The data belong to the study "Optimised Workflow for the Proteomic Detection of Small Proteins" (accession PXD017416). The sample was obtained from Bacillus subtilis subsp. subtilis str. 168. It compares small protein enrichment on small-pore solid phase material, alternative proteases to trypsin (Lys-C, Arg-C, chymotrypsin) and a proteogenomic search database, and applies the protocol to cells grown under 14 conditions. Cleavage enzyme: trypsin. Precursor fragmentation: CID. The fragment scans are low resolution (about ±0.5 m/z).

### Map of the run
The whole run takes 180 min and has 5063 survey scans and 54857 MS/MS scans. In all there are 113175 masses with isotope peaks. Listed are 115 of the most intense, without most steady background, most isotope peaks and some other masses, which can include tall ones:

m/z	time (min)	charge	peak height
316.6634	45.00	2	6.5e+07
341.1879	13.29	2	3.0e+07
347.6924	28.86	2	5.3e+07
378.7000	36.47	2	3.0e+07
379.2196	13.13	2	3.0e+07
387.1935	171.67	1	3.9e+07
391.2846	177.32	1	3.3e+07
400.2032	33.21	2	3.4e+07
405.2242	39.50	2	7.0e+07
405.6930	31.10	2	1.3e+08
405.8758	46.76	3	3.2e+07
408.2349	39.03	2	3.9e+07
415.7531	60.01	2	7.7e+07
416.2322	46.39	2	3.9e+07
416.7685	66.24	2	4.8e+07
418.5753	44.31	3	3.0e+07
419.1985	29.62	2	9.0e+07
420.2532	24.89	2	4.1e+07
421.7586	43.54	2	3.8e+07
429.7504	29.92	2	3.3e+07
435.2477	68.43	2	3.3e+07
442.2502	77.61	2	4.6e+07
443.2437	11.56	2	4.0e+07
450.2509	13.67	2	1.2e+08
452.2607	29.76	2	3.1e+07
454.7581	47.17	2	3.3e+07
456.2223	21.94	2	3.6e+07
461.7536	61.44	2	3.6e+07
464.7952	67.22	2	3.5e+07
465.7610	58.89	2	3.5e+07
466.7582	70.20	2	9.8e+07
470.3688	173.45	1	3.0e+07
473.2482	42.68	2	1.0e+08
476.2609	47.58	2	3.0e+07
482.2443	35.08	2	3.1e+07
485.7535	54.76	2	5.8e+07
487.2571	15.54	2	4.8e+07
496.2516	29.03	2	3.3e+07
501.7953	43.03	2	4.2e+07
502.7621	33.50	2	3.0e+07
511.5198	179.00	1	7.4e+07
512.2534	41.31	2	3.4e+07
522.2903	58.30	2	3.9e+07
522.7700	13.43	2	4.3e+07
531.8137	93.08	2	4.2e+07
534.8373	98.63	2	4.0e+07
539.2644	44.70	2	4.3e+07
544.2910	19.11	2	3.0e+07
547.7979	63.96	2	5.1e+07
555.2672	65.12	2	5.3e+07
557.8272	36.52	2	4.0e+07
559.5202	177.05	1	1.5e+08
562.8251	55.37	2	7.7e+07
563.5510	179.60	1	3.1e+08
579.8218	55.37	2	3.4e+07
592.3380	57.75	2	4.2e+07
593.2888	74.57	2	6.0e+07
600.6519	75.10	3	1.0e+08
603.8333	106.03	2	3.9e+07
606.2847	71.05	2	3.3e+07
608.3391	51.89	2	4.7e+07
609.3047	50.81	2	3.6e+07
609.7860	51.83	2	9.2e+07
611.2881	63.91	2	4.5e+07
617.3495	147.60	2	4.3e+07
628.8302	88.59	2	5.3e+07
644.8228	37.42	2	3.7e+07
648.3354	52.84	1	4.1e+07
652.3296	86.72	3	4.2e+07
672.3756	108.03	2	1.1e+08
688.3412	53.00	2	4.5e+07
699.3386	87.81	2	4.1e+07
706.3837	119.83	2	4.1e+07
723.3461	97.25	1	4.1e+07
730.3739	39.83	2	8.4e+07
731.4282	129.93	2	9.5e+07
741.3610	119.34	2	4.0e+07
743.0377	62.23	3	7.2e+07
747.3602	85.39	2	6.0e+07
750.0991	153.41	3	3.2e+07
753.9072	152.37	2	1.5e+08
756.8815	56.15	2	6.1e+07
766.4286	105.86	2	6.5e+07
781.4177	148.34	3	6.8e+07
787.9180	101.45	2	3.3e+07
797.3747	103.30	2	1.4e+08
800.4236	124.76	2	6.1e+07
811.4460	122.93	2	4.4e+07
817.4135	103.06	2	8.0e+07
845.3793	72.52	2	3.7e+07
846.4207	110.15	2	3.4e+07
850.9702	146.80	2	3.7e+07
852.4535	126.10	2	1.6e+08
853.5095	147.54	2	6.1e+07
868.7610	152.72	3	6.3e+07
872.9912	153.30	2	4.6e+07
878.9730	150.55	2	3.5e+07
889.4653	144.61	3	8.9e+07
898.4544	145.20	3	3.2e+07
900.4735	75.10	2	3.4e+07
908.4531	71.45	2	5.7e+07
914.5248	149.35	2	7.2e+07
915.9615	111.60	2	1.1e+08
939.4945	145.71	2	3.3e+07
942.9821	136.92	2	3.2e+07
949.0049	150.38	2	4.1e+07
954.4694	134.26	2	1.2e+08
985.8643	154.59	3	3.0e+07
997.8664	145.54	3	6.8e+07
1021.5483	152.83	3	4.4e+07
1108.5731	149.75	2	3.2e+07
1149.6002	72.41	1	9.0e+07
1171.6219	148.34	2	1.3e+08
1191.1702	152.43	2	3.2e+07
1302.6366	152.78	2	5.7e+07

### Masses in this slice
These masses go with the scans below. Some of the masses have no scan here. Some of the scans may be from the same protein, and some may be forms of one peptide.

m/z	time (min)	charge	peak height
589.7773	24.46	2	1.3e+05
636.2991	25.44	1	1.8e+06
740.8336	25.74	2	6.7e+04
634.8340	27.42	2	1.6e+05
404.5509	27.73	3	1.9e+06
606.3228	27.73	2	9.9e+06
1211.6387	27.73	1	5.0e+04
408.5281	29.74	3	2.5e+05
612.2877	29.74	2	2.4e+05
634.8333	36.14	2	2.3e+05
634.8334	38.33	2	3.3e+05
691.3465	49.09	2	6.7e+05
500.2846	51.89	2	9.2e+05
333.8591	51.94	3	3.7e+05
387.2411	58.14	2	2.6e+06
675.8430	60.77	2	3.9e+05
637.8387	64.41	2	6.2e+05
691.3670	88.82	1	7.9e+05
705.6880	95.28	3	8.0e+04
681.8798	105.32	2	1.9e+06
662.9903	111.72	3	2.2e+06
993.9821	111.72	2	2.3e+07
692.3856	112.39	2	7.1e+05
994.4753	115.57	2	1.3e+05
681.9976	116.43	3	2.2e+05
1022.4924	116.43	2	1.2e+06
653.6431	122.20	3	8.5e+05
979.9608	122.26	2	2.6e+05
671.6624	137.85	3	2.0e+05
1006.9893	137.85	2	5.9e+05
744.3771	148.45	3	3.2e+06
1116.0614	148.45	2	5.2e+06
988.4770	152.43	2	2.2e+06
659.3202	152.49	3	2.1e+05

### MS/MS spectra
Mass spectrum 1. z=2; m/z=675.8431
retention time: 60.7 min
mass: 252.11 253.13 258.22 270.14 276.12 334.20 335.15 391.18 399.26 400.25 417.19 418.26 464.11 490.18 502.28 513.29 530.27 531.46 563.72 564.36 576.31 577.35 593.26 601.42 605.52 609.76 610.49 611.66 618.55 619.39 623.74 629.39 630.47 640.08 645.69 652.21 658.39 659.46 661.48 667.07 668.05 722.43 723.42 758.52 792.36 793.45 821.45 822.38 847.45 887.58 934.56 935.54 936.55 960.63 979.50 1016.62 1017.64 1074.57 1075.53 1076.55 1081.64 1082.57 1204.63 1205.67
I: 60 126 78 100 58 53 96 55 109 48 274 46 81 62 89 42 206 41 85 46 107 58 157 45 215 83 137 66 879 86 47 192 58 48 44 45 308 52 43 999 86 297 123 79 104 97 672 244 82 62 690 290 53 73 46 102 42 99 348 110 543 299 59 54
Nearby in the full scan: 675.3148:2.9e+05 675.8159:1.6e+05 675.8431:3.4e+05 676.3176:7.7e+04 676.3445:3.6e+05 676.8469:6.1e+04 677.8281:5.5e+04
First choice: [Delta:H(2)C(2)]-DKFIVEEESTK
Match confidence: 0.85
Other possibilities: other (0.15)
From: Phosphoenolpyruvate carboxykinase (ATP) (pckA, P54418)
Matched peaks:
252.11  b2-H2O+
253.13  b2-NH3+
270.14  b2+
335.15  y3+
399.26  b3-H2O+
417.19  b3+
418.26  b3+ isotope
464.11  y4+
502.28  a4+
513.29  b4-NH3+
530.27  b4+
531.46  b4+ isotope
576.31  y5-NH3+
593.26  y5+
601.42  a5+
605.52  y10++
629.39  b5+
630.47  b5+ isotope
667.07  p-H2O++
722.43  y6+
723.42  y6+ isotope
758.52  b6+
821.45  y7+
822.38  y7+ isotope
887.58  b7+
934.56  y8+
935.54  y8+ isotope
1016.62  b8+
1017.64  b8+ isotope
1081.64  y9+
1082.57  y9+ isotope
1204.63  b10+
1205.67  b10+ isotope

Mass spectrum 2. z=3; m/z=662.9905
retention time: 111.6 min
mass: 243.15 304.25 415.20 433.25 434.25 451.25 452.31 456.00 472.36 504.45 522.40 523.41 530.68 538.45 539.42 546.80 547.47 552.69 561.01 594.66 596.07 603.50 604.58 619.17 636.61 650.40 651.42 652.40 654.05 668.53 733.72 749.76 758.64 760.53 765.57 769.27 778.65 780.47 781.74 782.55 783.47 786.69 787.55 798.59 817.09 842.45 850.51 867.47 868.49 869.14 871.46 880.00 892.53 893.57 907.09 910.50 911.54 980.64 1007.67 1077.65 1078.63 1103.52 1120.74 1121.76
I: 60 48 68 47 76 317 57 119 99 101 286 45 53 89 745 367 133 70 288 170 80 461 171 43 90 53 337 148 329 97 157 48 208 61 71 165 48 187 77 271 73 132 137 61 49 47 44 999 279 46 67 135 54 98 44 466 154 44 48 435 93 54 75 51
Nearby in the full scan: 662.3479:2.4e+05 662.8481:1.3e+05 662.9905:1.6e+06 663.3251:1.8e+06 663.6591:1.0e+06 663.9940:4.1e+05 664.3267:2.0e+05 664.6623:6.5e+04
First choice: IDWGPVNQPISEEAFER
Match confidence: 0.99
From: Phosphoenolpyruvate carboxykinase (ATP) (pckA, P54418)
Matched peaks:
304.25  y2+
415.20  b3+
433.25  y3-H2O+
451.25  y3+
452.31  y3+ isotope
456.00  b8++
472.36  b4+
504.45  b9++ or y4-H2O+
522.40  y4+
523.41  y4+ isotope
539.42  y9++
561.01  b10++
603.50  y10++
650.40  b6-H2O+
651.42  y5+
652.40  y5+ isotope
668.53  b6+
733.72  b13++
758.64  y13++
769.27  b14++
780.47  y6+
782.55  b7+
783.47  b7+ isotope
842.45  b15++
850.51  y7-NH3+
867.47  y7+
868.49  y7+ isotope
880.00  y15++
892.53  b8-H2O+
907.09  b16++
910.50  b8+
911.54  b8+ isotope
980.64  y8+
1007.67  b9+
1077.65  y9+
1078.63  y9+ isotope
1120.74  b10+
1121.76  b10+ isotope

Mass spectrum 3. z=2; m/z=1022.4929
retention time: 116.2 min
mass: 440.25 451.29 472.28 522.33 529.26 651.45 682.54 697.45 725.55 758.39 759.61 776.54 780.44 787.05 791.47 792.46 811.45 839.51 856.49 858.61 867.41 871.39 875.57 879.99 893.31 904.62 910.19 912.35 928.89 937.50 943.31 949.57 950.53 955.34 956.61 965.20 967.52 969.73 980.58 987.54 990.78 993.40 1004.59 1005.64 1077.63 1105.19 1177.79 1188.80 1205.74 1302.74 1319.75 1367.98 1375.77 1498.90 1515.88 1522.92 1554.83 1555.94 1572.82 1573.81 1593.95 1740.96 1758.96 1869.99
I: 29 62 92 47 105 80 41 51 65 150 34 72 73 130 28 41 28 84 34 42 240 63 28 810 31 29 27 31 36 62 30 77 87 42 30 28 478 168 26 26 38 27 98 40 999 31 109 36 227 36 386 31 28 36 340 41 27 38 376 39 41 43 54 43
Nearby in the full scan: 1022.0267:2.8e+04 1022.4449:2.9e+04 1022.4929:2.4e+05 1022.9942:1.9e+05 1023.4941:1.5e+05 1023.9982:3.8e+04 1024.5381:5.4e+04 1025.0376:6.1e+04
Against scan 2, the neutral mass is about 57.02 Da heavier. Shared peaks include scan 2's y4+, y5+, y6+, y7+, y8+, y9+, y13++ and y15++. Shifted by that mass: scan 2's b3+ to 472.28, b4+ to 529.26, b6+ to 725.55, b7+ to 839.51, b8+ to 967.52.
First choice: [Carbamidomethyl]-IDWGPVNQPISEEAFER
Match confidence: 0.85
Other possibilities: other (0.15)
From: Phosphoenolpyruvate carboxykinase (ATP) (pckA, P54418)
Matched peaks:
451.29  y3+
472.28  b3+
522.33  y4+
529.26  b4+
651.45  y5+
697.45  a6+
725.55  b6+
758.39  y13++
780.44  y6+
787.05  y14++
811.45  a7+
839.51  b7+
867.41  y7+
879.99  y15++
937.50  y16++
949.57  b8-H2O+
950.53  b8-NH3+
967.52  b8+
980.58  y8+
1077.63  y9+
1177.79  b10+
1205.74  y10+
1302.74  y11-NH3+
1319.75  y11+
1375.77  b12-H2O+
1498.90  y13-NH3+
1515.88  y13+
1522.92  b13+
1554.83  y14-H2O+
1572.82  y14+
1573.81  y14+ isotope
1593.95  b14+
1758.96  y15+
1869.99  b16+

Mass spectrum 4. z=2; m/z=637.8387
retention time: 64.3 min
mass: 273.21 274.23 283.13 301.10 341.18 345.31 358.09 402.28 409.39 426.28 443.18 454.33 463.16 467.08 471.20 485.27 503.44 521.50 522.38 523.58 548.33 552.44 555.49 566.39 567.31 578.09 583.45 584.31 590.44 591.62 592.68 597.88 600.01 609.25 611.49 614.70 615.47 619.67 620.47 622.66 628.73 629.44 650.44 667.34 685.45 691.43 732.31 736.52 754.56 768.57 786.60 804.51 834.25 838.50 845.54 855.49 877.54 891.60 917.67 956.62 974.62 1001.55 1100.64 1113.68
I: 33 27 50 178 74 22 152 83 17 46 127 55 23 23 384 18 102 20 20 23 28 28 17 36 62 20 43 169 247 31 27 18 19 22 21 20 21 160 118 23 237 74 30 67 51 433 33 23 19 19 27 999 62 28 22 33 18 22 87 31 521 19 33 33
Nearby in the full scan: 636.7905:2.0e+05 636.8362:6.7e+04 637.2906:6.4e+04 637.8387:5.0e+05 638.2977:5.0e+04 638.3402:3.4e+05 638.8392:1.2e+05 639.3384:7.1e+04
First choice: [Carbamidomethyl]-NEGILTSTGAVR
Match confidence: 0.85
Other possibilities: other (0.15)
From: Phosphoenolpyruvate carboxykinase (ATP) (pckA, P54418)
Matched peaks:
273.21  a2+
283.13  b2-H2O+
301.10  b2+
341.18  b3-NH3+
345.31  y3+
358.09  b3+
402.28  y4+
443.18  a4+
454.33  b4-NH3+
471.20  b4+
503.44  y5+
552.44  y11++
566.39  b5-H2O+
567.31  b5-NH3+
584.31  b5+
590.44  y6+
591.62  y6+ isotope
628.73  p-H2O++
667.34  b6-H2O+
685.45  b6+
691.43  y7+
786.60  y8-H2O+
804.51  y8+
855.49  b8-H2O+
917.67  y9+
956.62  y10-H2O+
974.62  y10+
1001.55  b10+
1100.64  b11+

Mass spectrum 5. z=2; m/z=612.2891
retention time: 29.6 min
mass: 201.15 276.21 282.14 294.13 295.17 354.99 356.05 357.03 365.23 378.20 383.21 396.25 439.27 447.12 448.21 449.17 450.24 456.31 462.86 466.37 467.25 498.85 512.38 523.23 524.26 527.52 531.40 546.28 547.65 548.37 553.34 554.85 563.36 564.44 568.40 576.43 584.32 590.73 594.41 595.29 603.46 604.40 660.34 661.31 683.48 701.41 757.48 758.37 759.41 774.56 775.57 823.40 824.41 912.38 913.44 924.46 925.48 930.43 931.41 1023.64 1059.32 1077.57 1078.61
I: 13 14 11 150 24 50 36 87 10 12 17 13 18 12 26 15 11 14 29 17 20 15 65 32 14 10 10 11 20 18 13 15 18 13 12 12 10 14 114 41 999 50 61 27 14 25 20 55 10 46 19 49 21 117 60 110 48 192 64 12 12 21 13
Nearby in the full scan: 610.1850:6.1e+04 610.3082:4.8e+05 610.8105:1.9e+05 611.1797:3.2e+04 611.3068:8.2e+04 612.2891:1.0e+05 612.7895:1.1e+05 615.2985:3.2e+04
First choice: EAVTYHNDFK
Match confidence: 0.99
From: tRNA-2-methylthio-N(6)-dimethylallyladenosine synthase (miaB, O31778)
Matched peaks:
294.13  y2+
462.86  y7++
512.38  y8++
523.23  y4+
524.26  y4+ isotope
603.46  p-H2O++
660.34  y5+
661.31  y5+ isotope
701.41  b6+
823.40  y6+
824.41  y6+ isotope
912.38  b8-H2O+
924.46  y7+
925.48  y7+ isotope
930.43  b8+
931.41  b8+ isotope

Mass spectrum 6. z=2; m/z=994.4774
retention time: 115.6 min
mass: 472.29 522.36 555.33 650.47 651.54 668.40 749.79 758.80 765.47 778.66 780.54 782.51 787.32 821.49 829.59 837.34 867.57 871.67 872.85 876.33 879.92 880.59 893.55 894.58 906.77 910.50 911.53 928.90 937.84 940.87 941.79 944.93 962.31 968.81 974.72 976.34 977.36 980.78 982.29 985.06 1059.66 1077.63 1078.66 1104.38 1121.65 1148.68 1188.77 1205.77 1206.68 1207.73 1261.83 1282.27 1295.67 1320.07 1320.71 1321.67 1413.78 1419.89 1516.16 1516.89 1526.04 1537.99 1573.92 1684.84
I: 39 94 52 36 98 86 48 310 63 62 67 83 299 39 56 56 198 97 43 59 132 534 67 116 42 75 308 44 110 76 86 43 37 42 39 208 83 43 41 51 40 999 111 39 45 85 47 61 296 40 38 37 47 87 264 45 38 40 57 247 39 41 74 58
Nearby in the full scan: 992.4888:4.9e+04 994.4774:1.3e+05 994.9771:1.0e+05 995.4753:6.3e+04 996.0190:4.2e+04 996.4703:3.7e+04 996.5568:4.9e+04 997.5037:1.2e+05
Against scan 2, the neutral mass is about 0.99 Da heavier. Shared peaks include scan 2's b6+, b7+, y4+, y5+, y6+, y7+, y9+ and y13++.
First choice: IDWGPVNQ[Deamidated]PISEEAFER
Match confidence: 0.85
Other possibilities: IDWGPVN[Deamidated]QPISEEAFER (0.15)
From: Phosphoenolpyruvate carboxykinase (ATP) (pckA, P54418)
Matched peaks under the best match:
472.29  b4+
522.36  y4+
650.47  b6-H2O+
651.54  y5+
668.40  b6+
758.80  y13++
765.47  b7-NH3+
780.54  y6+
782.51  b7+
787.32  y14++
867.57  y7+
871.67  y15-H2O++
880.59  y15++
893.55  b8-H2O+
894.58  b8-NH3+
911.53  b8+
937.84  y16++
1059.66  y9-H2O+
1077.63  y9+
1078.66  y9+ isotope
1121.65  b10+
1188.77  y10-H2O+
1206.68  y10+
1207.73  y10+ isotope
1320.71  y11+
1321.67  y11+ isotope
1419.89  y12+
1516.89  y13+
1573.92  y14+
1684.84  b15+

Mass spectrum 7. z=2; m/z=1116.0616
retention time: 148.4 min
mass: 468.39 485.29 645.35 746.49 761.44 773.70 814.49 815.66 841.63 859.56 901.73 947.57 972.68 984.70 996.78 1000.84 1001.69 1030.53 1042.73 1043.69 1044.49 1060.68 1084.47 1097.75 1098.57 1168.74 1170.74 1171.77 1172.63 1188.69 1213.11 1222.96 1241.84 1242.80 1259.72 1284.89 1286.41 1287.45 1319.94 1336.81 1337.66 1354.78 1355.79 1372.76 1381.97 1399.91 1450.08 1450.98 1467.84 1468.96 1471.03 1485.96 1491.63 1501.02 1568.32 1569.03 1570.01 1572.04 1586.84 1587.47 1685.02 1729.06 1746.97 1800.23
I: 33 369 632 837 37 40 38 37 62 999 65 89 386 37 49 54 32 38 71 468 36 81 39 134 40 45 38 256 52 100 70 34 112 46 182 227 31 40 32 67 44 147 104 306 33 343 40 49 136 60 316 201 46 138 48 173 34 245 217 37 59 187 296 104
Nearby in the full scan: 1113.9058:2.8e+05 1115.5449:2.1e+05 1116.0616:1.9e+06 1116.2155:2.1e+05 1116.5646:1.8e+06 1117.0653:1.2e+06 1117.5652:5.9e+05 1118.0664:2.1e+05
First choice: MNSVDLTADLQALLTC[Carbamidomethyl]PNVR
Match confidence: 0.99
From: Phosphoenolpyruvate carboxykinase (ATP) (pckA, P54418)
Matched peaks:
468.39  y4-NH3+
485.29  y4+
645.35  y5+
746.49  y6+
761.44  b7+
814.49  b8-H2O+
841.63  y7-H2O+
859.56  y7+
947.57  b9+
972.68  y8+
984.70  y18-H2O++
1042.73  b10-H2O+
1043.69  y9+
1044.49  y9+ isotope
1060.68  b10+
1170.74  b11-H2O+
1171.77  y10+
1172.63  y10+ isotope
1188.69  b11+
1241.84  b12-H2O+
1259.72  b12+
1284.89  y11+
1354.78  b13-H2O+
1372.76  b13+
1381.97  y12-H2O+
1399.91  y12+
1467.84  b14-H2O+
1471.03  y13+
1485.96  b14+
1569.03  b15-H2O+
1572.04  y14+
1586.84  b15+
1685.02  y15+
1729.06  b16-H2O+
1746.97  b16+
1800.23  y16+

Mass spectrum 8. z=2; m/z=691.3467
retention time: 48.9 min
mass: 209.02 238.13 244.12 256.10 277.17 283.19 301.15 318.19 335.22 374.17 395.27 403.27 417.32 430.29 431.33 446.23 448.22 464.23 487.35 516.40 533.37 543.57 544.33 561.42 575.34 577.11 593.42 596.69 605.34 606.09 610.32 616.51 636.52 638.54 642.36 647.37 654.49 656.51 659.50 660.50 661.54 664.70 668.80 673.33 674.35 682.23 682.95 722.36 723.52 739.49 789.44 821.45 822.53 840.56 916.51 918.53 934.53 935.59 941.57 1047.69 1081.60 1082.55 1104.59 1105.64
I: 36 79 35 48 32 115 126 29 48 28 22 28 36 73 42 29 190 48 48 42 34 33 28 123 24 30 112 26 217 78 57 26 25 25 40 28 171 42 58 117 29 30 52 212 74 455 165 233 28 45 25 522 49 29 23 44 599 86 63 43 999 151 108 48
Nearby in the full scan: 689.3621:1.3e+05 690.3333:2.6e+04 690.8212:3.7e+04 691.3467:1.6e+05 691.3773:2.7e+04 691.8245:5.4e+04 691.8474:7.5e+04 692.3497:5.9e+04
Against scan 1, the neutral mass is about 31.01 Da heavier. Shared peaks include scan 1's y3+, y4+, y5+, y6+, y7+, y8+, y9+ and y10++. Moved by the same mass: that scan's b2+ to 301.15, b3+ to 448.22, b4+ to 561.42, b5+ to 660.50, b6+ to 789.44.
First choice: [Carbamidomethyl]-DKFIVEEESTK
Match confidence: 0.85
Other possibilities: D[Carbamidomethyl]KFIVEEESTK (0.05)
From: Phosphoenolpyruvate carboxykinase (ATP) (pckA, P54418)
Matched peaks under the best match:
283.19  b2-H2O+
301.15  b2+
318.19  y3-NH3+
335.22  y3+
430.29  b3-H2O+
446.23  y4-H2O+
448.22  b3+
464.23  y4+
533.37  a4+
561.42  b4+
575.34  y5-H2O+
593.42  y5+
605.34  y10++
642.36  b5-H2O+
660.50  b5+
661.54  b5+ isotope
682.23  p-H2O++
722.36  y6+
723.52  y6+ isotope
789.44  b6+
821.45  y7+
822.53  y7+ isotope
916.51  y8-H2O+
918.53  b7+
934.53  y8+
935.59  y8+ isotope
1047.69  b8+
1081.60  y9+
1082.55  y9+ isotope

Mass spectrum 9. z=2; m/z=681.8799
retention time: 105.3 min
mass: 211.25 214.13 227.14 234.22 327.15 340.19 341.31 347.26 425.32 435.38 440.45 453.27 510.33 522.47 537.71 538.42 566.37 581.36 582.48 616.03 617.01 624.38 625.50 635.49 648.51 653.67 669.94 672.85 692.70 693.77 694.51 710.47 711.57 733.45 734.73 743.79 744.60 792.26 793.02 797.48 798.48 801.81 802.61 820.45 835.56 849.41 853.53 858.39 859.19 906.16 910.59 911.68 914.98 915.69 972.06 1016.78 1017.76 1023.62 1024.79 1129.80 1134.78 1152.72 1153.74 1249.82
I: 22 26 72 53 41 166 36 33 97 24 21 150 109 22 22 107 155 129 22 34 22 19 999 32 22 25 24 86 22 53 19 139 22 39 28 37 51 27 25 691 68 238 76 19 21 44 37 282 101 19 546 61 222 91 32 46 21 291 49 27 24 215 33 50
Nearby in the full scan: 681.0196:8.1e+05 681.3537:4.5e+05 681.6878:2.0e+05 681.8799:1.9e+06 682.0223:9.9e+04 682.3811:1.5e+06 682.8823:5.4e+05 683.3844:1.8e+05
First choice: LPELLSEAYLSK
Match confidence: 0.99
From: tRNA-2-methylthio-N(6)-dimethylallyladenosine synthase (miaB, O31778)
Matched peaks:
211.25  b2+
234.22  y2+
340.19  b3+
347.26  y3+
425.32  a4+
435.38  b4-H2O+
453.27  b4+
510.33  y4+
538.42  a5+
566.37  b5+
581.36  y5+
582.48  y5+ isotope
625.50  y11++
635.49  b6-H2O+
672.85  p-H2O++
710.47  y6+
711.57  y6+ isotope
797.48  y7+
798.48  y7+ isotope
835.56  b8-H2O+
853.53  b8+
910.59  y8+
911.68  y8+ isotope
1023.62  y9+
1024.79  y9+ isotope
1129.80  b10+
1152.72  y10+
1153.74  y10+ isotope
1249.82  y11+

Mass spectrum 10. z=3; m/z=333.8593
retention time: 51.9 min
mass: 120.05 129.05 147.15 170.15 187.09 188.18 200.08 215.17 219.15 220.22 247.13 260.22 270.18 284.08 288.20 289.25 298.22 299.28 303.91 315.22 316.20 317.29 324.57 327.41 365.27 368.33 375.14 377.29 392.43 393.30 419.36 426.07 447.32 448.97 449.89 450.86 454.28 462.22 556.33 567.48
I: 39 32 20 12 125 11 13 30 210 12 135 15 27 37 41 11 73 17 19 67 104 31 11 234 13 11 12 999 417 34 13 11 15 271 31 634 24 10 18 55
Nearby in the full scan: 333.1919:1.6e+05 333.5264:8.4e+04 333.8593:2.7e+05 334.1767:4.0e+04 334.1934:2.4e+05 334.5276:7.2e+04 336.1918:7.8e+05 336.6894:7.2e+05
First choice: VFGELGHLK
Match confidence: 0.99
From: tRNA-2-methylthio-N(6)-dimethylallyladenosine synthase (miaB, O31778)
Matched peaks:
120.05  Imm-F
129.05  y1-H2O+
219.15  a2+
247.13  b2+
377.29  y7++
450.86  y8++
454.28  y4+
567.48  y5+

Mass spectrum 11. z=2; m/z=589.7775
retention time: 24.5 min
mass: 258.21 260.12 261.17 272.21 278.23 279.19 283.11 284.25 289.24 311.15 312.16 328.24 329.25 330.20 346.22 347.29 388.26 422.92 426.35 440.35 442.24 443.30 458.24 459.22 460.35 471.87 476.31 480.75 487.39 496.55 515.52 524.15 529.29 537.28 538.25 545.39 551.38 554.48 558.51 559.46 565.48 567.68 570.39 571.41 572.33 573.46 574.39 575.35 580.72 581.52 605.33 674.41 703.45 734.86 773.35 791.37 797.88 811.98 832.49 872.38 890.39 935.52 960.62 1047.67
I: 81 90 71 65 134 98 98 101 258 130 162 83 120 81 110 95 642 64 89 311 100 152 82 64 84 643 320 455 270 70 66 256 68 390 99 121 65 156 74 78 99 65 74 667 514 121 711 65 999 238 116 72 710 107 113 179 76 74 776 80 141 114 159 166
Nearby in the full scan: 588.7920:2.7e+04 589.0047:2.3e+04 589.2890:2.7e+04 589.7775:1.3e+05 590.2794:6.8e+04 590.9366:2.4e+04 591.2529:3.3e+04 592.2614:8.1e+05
First choice: MSQEESVVNR
Match confidence: 0.99
From: tRNA-2-methylthio-N(6)-dimethylallyladenosine synthase (miaB, O31778)
Matched peaks:
272.21  y2-NH3+
289.24  y2+
329.25  b3-H2O+
388.26  y3+
458.24  b4-H2O+
476.31  b4+
480.75  y8++
487.39  y4+
515.52  y9-H2O++
574.39  y5+
575.35  y5+ isotope
580.72  p-H2O++
605.33  b5+
674.41  b6-H2O+
703.45  y6+
773.35  b7-H2O+
791.37  b7+
832.49  y7+
872.38  b8-H2O+
890.39  b8+
960.62  y8+
1047.67  y9+

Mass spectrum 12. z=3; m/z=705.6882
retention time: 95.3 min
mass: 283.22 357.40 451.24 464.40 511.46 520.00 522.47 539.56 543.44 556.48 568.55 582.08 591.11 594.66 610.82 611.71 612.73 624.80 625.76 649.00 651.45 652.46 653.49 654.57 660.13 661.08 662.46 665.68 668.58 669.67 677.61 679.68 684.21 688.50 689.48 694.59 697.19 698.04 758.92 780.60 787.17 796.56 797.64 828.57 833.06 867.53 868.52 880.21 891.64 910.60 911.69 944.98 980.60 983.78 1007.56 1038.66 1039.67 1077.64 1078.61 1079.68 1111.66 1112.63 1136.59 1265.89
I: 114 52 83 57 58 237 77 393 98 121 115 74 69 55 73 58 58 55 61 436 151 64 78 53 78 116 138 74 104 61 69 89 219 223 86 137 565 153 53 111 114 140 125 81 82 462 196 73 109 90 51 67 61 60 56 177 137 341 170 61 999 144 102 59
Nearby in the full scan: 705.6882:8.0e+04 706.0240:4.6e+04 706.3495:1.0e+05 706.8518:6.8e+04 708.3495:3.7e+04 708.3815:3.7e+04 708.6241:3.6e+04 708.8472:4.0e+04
Against scan 3, this peptide measures about 71.07 Da heavier. The peaks in common include that scan's y4+, y5+, y6+, y7+, y8+, y9+, y14++ and y15++. Moved by the same mass: scan 3's b3+ to 543.44 (b4+ here), b6+ to 796.56 (b7+ here), b7+ to 910.60 (b8+ here), b8+ to 1038.66 (b9+ here).
First choice: KIDWGPVNQPISEEAFER
Match confidence: 0.99
From: Phosphoenolpyruvate carboxykinase (ATP) (pckA, P54418)
Matched peaks:
357.40  b3+
451.24  y3+
520.00  b9++
522.47  y4+
539.56  y9++
543.44  b4+
568.55  b10++
651.45  y5+
652.46  y5+ isotope
668.58  b12++
780.60  y6+
787.17  y14++
796.56  b7+
833.06  b15++
867.53  y7+
868.52  y7+ isotope
880.21  y15++
910.60  b8+
911.69  b8+ isotope
980.60  y8+
1038.66  b9+
1039.67  b9+ isotope
1077.64  y9+
1078.61  y9+ isotope

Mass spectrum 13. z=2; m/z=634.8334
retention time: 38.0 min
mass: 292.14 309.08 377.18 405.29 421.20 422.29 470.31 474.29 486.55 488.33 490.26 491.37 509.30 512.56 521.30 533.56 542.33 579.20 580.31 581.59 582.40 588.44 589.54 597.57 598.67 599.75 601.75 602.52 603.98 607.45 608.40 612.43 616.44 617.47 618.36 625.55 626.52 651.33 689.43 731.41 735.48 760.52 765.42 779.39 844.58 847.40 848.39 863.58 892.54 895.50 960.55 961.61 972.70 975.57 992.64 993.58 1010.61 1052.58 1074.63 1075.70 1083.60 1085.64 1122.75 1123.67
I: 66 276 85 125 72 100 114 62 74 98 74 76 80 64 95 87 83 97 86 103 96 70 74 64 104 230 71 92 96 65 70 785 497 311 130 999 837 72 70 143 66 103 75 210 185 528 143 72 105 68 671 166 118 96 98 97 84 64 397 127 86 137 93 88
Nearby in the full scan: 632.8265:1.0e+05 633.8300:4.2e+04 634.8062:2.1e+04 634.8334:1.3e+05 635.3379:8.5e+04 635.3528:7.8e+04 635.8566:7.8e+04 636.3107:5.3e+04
First choice: [Carbamidomethyl]-HNLSAAQLTEK
Match confidence: 0.50
Other possibilities: H[Carbamidomethyl]NLSAAQLTEK (0.35)
From: Phosphoenolpyruvate carboxykinase (ATP) (pckA, P54418)
Matched peaks under the best match:
292.14  b2-NH3+
309.08  b2+
377.18  y3+
405.29  b3-NH3+
422.29  b3+
490.26  y4+
491.37  b4-H2O+
509.30  b4+
625.55  p-H2O++
651.33  b6+
689.43  y6+
760.52  y7+
779.39  b7+
847.40  y8+
848.39  y8+ isotope
892.54  b8+
960.55  y9+
961.61  y9+ isotope
975.57  b9-H2O+
1074.63  y10+
1075.70  y10+ isotope
1122.75  b10+

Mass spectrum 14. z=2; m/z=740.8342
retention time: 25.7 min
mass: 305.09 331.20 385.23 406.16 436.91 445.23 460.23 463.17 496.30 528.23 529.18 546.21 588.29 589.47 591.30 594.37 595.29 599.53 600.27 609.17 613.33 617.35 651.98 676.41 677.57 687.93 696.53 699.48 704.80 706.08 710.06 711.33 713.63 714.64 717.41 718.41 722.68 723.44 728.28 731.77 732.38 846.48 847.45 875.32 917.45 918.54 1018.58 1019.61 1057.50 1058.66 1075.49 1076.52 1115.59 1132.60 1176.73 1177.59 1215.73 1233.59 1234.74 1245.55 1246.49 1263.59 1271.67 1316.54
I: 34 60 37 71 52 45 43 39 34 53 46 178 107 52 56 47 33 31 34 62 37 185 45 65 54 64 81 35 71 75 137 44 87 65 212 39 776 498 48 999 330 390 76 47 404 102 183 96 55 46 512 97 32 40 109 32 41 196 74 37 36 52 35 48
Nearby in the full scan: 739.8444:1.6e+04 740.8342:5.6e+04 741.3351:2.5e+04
First choice: C[Carbamidomethyl]SGTGTAEEQELAK
Match confidence: 0.99
From: Uncharacterized protein YwjG (ywjG, P06629)
Matched peaks:
305.09  b3+
331.20  y3+
406.16  b4+
445.23  b5-H2O+
460.23  y4+
463.17  b5+
546.21  b6-H2O+
588.29  y5+
589.47  y5+ isotope
617.35  y12++ or b7-H2O+
699.48  y6-H2O+
717.41  y6+
718.41  y6+ isotope
731.77  p-H2O++
846.48  y7+
847.45  y7+ isotope
875.32  b9-H2O+
917.45  y8+
918.54  y8+ isotope
1018.58  y9+
1019.61  y9+ isotope
1057.50  y10-H2O+
1058.66  y10-H2O+ isotope
1075.49  y10+
1076.52  y10+ isotope
1176.73  y11+
1177.59  y11+ isotope
1233.59  y12+
1234.74  y12+ isotope
1245.55  b12-H2O+
1263.59  b12+
1316.54  b13-H2O+

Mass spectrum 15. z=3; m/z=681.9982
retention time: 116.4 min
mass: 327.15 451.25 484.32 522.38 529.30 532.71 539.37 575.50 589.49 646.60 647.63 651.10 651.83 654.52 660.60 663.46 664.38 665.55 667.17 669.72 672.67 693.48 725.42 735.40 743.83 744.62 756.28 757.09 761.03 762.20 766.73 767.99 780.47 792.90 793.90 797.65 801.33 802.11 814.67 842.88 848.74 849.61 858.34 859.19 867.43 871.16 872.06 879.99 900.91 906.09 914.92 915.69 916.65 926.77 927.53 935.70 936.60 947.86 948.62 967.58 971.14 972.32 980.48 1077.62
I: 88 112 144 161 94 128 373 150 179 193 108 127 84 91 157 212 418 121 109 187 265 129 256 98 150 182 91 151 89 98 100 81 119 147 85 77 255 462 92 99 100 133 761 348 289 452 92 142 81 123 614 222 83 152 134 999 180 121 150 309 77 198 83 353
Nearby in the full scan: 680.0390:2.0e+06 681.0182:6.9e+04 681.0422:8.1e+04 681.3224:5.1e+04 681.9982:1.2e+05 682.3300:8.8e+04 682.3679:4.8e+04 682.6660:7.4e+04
The same neutral mass as scan 3, in a different charge state and at about the same time. Shared peaks include scan 3's b8+, y3+, y4+, y6+, y7+, y8+, y9+ and y15++.
First choice: [Carbamidomethyl]-IDWGPVNQPISEEAFER
Match confidence: 0.70
Other possibilities: other (0.30)
From: Phosphoenolpyruvate carboxykinase (ATP) (pckA, P54418), if the peptide is right
Matched peaks:
451.25  y3+
484.32  b8++
522.38  y4+
529.30  b4+
539.37  y9++
589.49  b10++
660.60  y11++
725.42  b6+
762.20  b13++
780.47  y6+
797.65  b14++
867.43  y7+
871.16  b15++
879.99  y15++
935.70  b16++
967.58  b8+
980.48  y8+
1077.62  y9+

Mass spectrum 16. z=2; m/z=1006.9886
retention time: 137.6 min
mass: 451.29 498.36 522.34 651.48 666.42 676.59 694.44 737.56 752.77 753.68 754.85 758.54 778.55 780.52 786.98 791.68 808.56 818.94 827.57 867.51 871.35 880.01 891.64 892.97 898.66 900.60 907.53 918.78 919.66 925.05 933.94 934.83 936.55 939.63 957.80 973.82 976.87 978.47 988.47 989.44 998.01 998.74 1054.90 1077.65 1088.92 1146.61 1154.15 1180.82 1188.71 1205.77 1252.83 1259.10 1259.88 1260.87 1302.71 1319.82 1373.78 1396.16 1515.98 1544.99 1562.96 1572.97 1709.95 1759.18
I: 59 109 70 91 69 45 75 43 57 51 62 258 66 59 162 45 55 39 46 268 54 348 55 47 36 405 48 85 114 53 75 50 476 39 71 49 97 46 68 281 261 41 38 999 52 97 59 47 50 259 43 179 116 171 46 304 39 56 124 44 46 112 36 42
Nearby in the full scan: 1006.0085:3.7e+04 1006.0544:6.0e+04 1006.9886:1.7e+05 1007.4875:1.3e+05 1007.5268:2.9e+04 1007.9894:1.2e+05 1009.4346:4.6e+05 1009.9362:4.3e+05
Relative to scan 2, this peptide measures about 26.01 Da heavier. The peaks in common include that scan's y3+, y4+, y5+, y7+, y9+, y13++ and y15++. Moved by the same mass: scan 2's b4+ to 498.36, b6+ to 694.44, b7+ to 808.56, b8+ to 936.55, b10+ to 1146.61.
First choice: [Delta:H(2)C(2)]-IDWGPVNQPISEEAFER
Match confidence: 0.85
Other possibilities: other (0.15)
From: Phosphoenolpyruvate carboxykinase (ATP) (pckA, P54418)
Matched peaks:
451.29  y3+
498.36  b4+
522.34  y4+
651.48  y5+
666.42  a6+
676.59  b6-H2O+
694.44  b6+
758.54  y13++
786.98  y14++
808.56  b7+
867.51  y7+
880.01  y15++
919.66  b8-NH3+
936.55  b8+
998.01  p-H2O++
1077.65  y9+
1146.61  b10+
1188.71  y10-NH3+
1205.77  y10+
1302.71  y11-NH3+
1319.82  y11+
1515.98  y13+
1544.99  b14-H2O+
1562.96  b14+
1572.97  y14+
1709.95  b15+

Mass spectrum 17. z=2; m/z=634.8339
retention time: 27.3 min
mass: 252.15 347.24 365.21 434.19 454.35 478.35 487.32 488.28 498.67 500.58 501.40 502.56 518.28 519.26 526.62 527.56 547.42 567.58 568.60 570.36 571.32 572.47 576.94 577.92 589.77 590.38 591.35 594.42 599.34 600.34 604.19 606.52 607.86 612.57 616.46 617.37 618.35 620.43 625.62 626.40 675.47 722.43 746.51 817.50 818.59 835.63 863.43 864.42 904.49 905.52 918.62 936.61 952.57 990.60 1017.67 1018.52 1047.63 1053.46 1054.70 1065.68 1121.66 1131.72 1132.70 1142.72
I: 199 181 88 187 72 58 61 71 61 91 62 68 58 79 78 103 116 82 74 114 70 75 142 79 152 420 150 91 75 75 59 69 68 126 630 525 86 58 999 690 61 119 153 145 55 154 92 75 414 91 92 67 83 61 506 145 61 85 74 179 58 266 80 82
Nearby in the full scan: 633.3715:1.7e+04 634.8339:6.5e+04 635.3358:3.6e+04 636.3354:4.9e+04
First choice: HNLSAAQLTEK[Carbamidomethyl]
Match confidence: 0.45
Other possibilities: HNLSAAQLTE[Carbamidomethyl]K (0.30); other (0.25)
From: Phosphoenolpyruvate carboxykinase (ATP) (pckA, P54418), if the peptide is right
Matched peaks under the best match:
252.15  b2+
347.24  b3-H2O+
365.21  b3+
434.19  y3+ or b4-H2O+
547.42  y4+
594.42  b6+
625.62  p-H2O++
675.47  y5+
722.43  b7+
746.51  y6+
817.50  y7+
835.63  b8+
904.49  y8+
905.52  y8+ isotope
918.62  b9-H2O+
936.61  b9+
1017.67  y9+
1018.52  y9+ isotope
1047.63  b10-H2O+
1065.68  b10+
1131.72  y10+
1132.70  y10+ isotope

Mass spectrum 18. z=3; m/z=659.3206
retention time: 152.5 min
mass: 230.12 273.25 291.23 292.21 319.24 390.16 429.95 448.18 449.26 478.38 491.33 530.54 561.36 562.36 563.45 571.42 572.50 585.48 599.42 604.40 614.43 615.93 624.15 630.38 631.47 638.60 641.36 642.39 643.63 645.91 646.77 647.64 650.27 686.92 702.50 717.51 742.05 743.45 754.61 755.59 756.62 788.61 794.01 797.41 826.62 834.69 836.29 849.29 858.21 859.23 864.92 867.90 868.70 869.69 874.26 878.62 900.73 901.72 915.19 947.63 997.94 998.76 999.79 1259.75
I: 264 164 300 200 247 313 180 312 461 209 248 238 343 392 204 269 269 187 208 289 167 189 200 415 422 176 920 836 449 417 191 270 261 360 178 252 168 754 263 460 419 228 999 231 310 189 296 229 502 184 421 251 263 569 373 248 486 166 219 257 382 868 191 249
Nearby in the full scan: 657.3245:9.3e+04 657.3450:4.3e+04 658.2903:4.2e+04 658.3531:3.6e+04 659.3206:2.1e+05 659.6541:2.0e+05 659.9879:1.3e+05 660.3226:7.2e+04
Compared with scan 7, this peptide measures about 255.17 Da lighter. Shared peaks include that scan's b12+. Shifted by that mass: scan 7's y4+ to 230.12 (y2+ here), y5+ to 390.16 (y3+ here), y6+ to 491.33 (y4+ here), y7+ to 604.40 (y5+ here), y8+ to 717.51 (y6+ here).
First choice: MNSVDLTADLQALLTC[Carbamidomethyl]PN
Match confidence: 0.90
From: Phosphoenolpyruvate carboxykinase (ATP) (pckA, P54418)
Matched peaks:
230.12  y2+
390.16  y3+
491.33  y4+
604.40  y5+
630.38  b12++
686.92  b13++
717.51  y6+
743.45  b14++
788.61  y7+
794.01  b15++
864.92  b16-H2O++
874.26  b16++
1259.75  b12+

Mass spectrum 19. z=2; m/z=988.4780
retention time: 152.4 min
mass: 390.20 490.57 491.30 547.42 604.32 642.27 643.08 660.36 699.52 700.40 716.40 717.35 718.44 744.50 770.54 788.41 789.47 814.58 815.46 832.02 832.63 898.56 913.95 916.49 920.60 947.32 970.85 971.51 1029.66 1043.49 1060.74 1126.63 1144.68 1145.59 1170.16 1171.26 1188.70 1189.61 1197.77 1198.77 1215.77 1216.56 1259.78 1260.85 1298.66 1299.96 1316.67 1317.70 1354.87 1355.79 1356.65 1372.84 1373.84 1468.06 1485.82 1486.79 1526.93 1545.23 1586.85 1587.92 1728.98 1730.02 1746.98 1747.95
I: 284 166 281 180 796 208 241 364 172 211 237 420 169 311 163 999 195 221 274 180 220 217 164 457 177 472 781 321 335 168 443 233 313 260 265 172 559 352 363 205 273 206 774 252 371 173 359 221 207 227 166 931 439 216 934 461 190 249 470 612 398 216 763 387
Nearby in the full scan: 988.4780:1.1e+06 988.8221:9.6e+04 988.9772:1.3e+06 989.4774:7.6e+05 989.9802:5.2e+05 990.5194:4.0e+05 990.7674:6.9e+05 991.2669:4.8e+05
The same neutral mass as scan 18, in a different charge state and at about the same time. The peaks in common include scan 18's b12+, y3+, y4+, y5+, y6+ and y7+.
First choice: MNSVDLTADLQALLTC[Carbamidomethyl]PN
Match confidence: 0.99
From: Phosphoenolpyruvate carboxykinase (ATP) (pckA, P54418)
Matched peaks:
390.20  y3+
491.30  y4+
547.42  b5+
604.32  y5+
642.27  b6-H2O+
660.36  b6+
699.52  y6-H2O+
700.40  y6-NH3+
717.35  y6+
718.44  y6+ isotope
744.50  b7-NH3+
770.54  y7-H2O+
788.41  y7+
789.47  y7+ isotope
814.58  b8-H2O+
815.46  b8-NH3+
832.63  b8+
898.56  y8-H2O+
916.49  y8+
947.32  b9+
1029.66  y9+
1043.49  b10-NH3+
1060.74  b10+
1126.63  y10-H2O+
1144.68  y10+
1145.59  y10+ isotope
1188.70  b11+
1189.61  b11+ isotope
1215.77  y11+
1259.78  b12+
1260.85  b12+ isotope
1316.67  y12+
1317.70  y12+ isotope
1355.79  b13-NH3+
1356.65  b13-NH3+ isotope
1372.84  b13+
1373.84  b13+ isotope
1485.82  b14+
1486.79  b14+ isotope
1586.85  b15+
1728.98  b16-H2O+
1730.02  b16-H2O+ isotope
1746.98  b16+
1747.95  b16+ isotope

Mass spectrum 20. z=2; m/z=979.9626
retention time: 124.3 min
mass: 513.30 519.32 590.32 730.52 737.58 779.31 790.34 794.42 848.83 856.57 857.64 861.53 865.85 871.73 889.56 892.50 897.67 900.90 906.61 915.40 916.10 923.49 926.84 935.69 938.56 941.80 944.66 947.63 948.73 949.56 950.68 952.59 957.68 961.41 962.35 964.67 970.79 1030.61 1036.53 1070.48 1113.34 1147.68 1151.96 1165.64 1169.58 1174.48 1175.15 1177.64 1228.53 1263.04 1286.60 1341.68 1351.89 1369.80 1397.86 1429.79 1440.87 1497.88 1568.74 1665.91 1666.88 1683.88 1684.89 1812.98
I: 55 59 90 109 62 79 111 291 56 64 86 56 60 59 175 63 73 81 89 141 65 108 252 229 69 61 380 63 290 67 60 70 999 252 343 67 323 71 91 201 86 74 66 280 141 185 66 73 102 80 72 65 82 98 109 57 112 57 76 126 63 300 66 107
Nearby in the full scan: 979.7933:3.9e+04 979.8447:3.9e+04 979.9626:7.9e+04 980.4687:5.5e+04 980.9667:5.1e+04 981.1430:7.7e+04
First choice: ERDELFVFEGFAGADEK
Match confidence: 0.99
From: Phosphoenolpyruvate carboxykinase (ATP) (pckA, P54418)
Matched peaks:
513.30  b4-NH3+
519.32  y5+
590.32  y6+
737.58  y7+
790.34  b6+
794.42  y8+
861.53  a7+
889.56  b7+
906.61  y16-H2O++ or y9-NH3+
915.40  y16++
923.49  y9+
970.79  p-H2O++
1036.53  b8+
1070.48  y10+
1147.68  b9-H2O+
1165.64  b9+
1169.58  y11+
1341.68  a11+
1351.89  b11-H2O+
1369.80  b11+
1429.79  y13+
1440.87  b12+
1497.88  b13+
1568.74  b14+
1665.91  b15-H2O+
1683.88  b15+
1684.89  b15+ isotope
1812.98  b16+

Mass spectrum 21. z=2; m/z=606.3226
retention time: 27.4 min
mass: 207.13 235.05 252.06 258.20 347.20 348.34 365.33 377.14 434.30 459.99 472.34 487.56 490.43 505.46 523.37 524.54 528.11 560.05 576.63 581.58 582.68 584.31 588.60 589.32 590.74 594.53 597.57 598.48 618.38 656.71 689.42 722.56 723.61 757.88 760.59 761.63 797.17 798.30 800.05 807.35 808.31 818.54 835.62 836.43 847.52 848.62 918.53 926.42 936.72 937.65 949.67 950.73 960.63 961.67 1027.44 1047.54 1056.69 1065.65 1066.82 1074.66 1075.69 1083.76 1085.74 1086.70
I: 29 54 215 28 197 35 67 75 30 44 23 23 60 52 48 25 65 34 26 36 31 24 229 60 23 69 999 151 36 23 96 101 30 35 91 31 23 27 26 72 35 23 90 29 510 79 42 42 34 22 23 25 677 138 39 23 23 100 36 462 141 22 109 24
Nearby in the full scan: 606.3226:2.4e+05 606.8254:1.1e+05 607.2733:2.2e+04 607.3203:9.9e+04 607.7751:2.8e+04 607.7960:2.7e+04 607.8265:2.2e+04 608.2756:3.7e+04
First choice: HNLSAAQLTEK
Match confidence: 0.99
From: Phosphoenolpyruvate carboxykinase (ATP) (pckA, P54418)
Matched peaks:
235.05  b2-NH3+
252.06  b2+
258.20  y2-H2O+
347.20  b3-H2O+
365.33  b3+
434.30  b4-H2O+
490.43  y4+
505.46  b5-H2O+
523.37  b5+
594.53  b6+
597.57  p-H2O++
618.38  y5+
689.42  y6+
722.56  b7+
723.61  b7+ isotope
760.59  y7+
761.63  y7+ isotope
818.54  b8-NH3+
835.62  b8+
836.43  b8+ isotope
847.52  y8+
848.62  y8+ isotope
918.53  b9-H2O+
936.72  b9+
937.65  b9+ isotope
960.63  y9+
961.67  y9+ isotope
1047.54  b10-H2O+
1056.69  y10-H2O+
1065.65  b10+
1066.82  b10+ isotope
1074.66  y10+
1075.69  y10+ isotope

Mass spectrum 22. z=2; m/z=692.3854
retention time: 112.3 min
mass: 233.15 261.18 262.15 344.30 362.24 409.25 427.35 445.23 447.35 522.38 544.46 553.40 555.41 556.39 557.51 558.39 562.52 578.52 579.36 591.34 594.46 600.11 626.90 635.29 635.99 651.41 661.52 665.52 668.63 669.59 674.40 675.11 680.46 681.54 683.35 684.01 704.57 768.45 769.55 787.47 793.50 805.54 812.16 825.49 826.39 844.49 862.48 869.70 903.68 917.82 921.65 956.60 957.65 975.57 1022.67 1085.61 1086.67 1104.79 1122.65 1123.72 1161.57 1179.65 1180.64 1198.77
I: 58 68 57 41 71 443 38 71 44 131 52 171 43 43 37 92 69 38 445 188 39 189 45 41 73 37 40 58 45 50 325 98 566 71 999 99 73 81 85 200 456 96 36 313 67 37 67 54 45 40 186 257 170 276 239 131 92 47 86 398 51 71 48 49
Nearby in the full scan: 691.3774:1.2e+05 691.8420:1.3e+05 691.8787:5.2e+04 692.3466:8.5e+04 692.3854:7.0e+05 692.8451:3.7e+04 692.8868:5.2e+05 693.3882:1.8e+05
First choice: IFTTQLTGIFSR
Match confidence: 0.99
From: Uncharacterized protein YwjG (ywjG, P06629)
Matched peaks:
233.15  a2+
261.18  b2+
344.30  b3-H2O+
362.24  b3+
409.25  y3+
445.23  b4-H2O+
522.38  y4+
553.40  y10-H2O++
579.36  y5+
591.34  b5+
635.99  y11++
680.46  y6+
681.54  y6+ isotope
683.35  p-H2O++
704.57  b6+
787.47  b7-H2O+
793.50  y7+
805.54  b7+
844.49  b8-H2O+
862.48  b8+
921.65  y8+
975.57  b9+
1022.67  y9+
1104.79  b10-H2O+
1122.65  b10+
1123.72  y10+

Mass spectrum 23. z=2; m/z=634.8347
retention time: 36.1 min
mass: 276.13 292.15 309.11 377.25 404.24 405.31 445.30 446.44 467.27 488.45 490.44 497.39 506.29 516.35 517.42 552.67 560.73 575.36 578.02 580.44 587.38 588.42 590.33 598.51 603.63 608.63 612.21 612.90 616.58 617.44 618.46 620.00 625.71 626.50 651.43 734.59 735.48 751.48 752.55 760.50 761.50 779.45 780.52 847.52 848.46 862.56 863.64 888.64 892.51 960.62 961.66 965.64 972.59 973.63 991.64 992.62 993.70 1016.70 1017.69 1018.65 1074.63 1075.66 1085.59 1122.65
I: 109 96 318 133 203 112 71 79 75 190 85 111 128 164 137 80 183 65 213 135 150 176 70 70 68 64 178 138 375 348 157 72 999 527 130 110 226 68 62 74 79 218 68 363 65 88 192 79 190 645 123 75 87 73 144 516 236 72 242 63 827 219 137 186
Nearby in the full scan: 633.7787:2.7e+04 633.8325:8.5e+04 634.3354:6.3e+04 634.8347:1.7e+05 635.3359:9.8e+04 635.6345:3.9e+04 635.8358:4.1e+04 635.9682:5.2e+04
Against scan 21, the neutral mass is about 57.02 Da heavier. The peaks in common include that scan's y4+, y7+, y8+, y9+ and y10+. Shifted by that mass: that scan's b2+ to 309.11, b5+ to 580.44, b6+ to 651.43, b7+ to 779.45, b8+ to 892.51.
First choice: [Carbamidomethyl]-HNLSAAQLTEK
Match confidence: 0.50
Other possibilities: H[Carbamidomethyl]NLSAAQLTEK (0.40)
From: Phosphoenolpyruvate carboxykinase (ATP) (pckA, P54418)
Matched peaks under the best match:
276.13  y2+
292.15  b2-NH3+
309.11  b2+
377.25  y3+
404.24  b3-H2O+
490.44  y4+
497.39  b9++
580.44  b5+
625.71  p-H2O++
651.43  b6+
751.48  a7+
760.50  y7+
761.50  b7-H2O+
779.45  b7+
780.52  b7+ isotope
847.52  y8+
848.46  y8+ isotope
892.51  b8+
960.62  y9+
961.66  y9+ isotope
965.64  a9+
1074.63  y10+
1075.66  y10+ isotope
1122.65  b10+

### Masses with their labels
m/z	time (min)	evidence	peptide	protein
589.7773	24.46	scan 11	MSQEESVVNR	miaB
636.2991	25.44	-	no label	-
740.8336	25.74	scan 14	C[Carbamidomethyl]SGTGTAEEQELAK	ywjG
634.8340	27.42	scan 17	HNLSAAQLTEK[Carbamidomethyl] (only a guess)	pckA, if the peptide is right
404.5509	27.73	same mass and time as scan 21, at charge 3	HNLSAAQLTEK	pckA
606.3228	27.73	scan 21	HNLSAAQLTEK	pckA
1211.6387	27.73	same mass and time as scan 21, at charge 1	HNLSAAQLTEK	pckA
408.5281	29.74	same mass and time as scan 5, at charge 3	EAVTYHNDFK	miaB
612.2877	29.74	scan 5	EAVTYHNDFK	miaB
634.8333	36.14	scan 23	[Carbamidomethyl]-HNLSAAQLTEK (site uncertain)	pckA
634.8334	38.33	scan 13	[Carbamidomethyl]-HNLSAAQLTEK (site uncertain)	pckA
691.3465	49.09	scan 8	[Carbamidomethyl]-DKFIVEEESTK (site uncertain)	pckA
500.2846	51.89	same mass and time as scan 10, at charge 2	VFGELGHLK	miaB
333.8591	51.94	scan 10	VFGELGHLK	miaB
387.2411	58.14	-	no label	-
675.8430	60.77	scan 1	[Delta:H(2)C(2)]-DKFIVEEESTK	pckA
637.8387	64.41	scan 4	[Carbamidomethyl]-NEGILTSTGAVR	pckA
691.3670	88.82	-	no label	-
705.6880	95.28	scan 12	KIDWGPVNQPISEEAFER	pckA
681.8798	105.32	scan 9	LPELLSEAYLSK	miaB
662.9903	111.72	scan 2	IDWGPVNQPISEEAFER	pckA
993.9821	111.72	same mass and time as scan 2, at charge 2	IDWGPVNQPISEEAFER	pckA
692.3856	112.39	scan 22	IFTTQLTGIFSR	ywjG
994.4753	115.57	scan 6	IDWGPVNQ[Deamidated]PISEEAFER (site uncertain)	pckA
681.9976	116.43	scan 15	[Carbamidomethyl]-IDWGPVNQPISEEAFER (uncertain)	pckA, if the peptide is right
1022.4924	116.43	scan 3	[Carbamidomethyl]-IDWGPVNQPISEEAFER	pckA
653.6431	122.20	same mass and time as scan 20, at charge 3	ERDELFVFEGFAGADEK	pckA
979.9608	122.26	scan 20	ERDELFVFEGFAGADEK	pckA
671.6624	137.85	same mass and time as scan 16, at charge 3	[Delta:H(2)C(2)]-IDWGPVNQPISEEAFER	pckA
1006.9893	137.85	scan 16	[Delta:H(2)C(2)]-IDWGPVNQPISEEAFER	pckA
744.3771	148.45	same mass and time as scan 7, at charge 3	MNSVDLTADLQALLTC[Carbamidomethyl]PNVR	pckA
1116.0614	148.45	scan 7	MNSVDLTADLQALLTC[Carbamidomethyl]PNVR	pckA
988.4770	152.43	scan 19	MNSVDLTADLQALLTC[Carbamidomethyl]PN	pckA
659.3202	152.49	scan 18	MNSVDLTADLQALLTC[Carbamidomethyl]PN	pckA

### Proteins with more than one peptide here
- Scans 1, 2, 3, 4, 6, 7, 8, 12, 13, 16, 18, 19, 20, 21 and 23: 8 peptides of Phosphoenolpyruvate carboxykinase (ATP) (pckA, P54418). These scans cover residues 1-31, 36-47, 60-70, 72-89 and 100-116 of its 527 residues. Scans 15 and 17 may belong here too.
- Scans 5, 9, 10 and 11: 4 peptides of tRNA-2-methylthio-N(6)-dimethylallyladenosine synthase (miaB, O31778). These scans cover residues 45-54, 121-129, 146-155 and 175-186 of its 509 residues.
- Scans 14 and 22: 2 peptides of Uncharacterized protein YwjG (ywjG, P06629). These scans cover residues 4-15 and 86-99 of its 173 residues.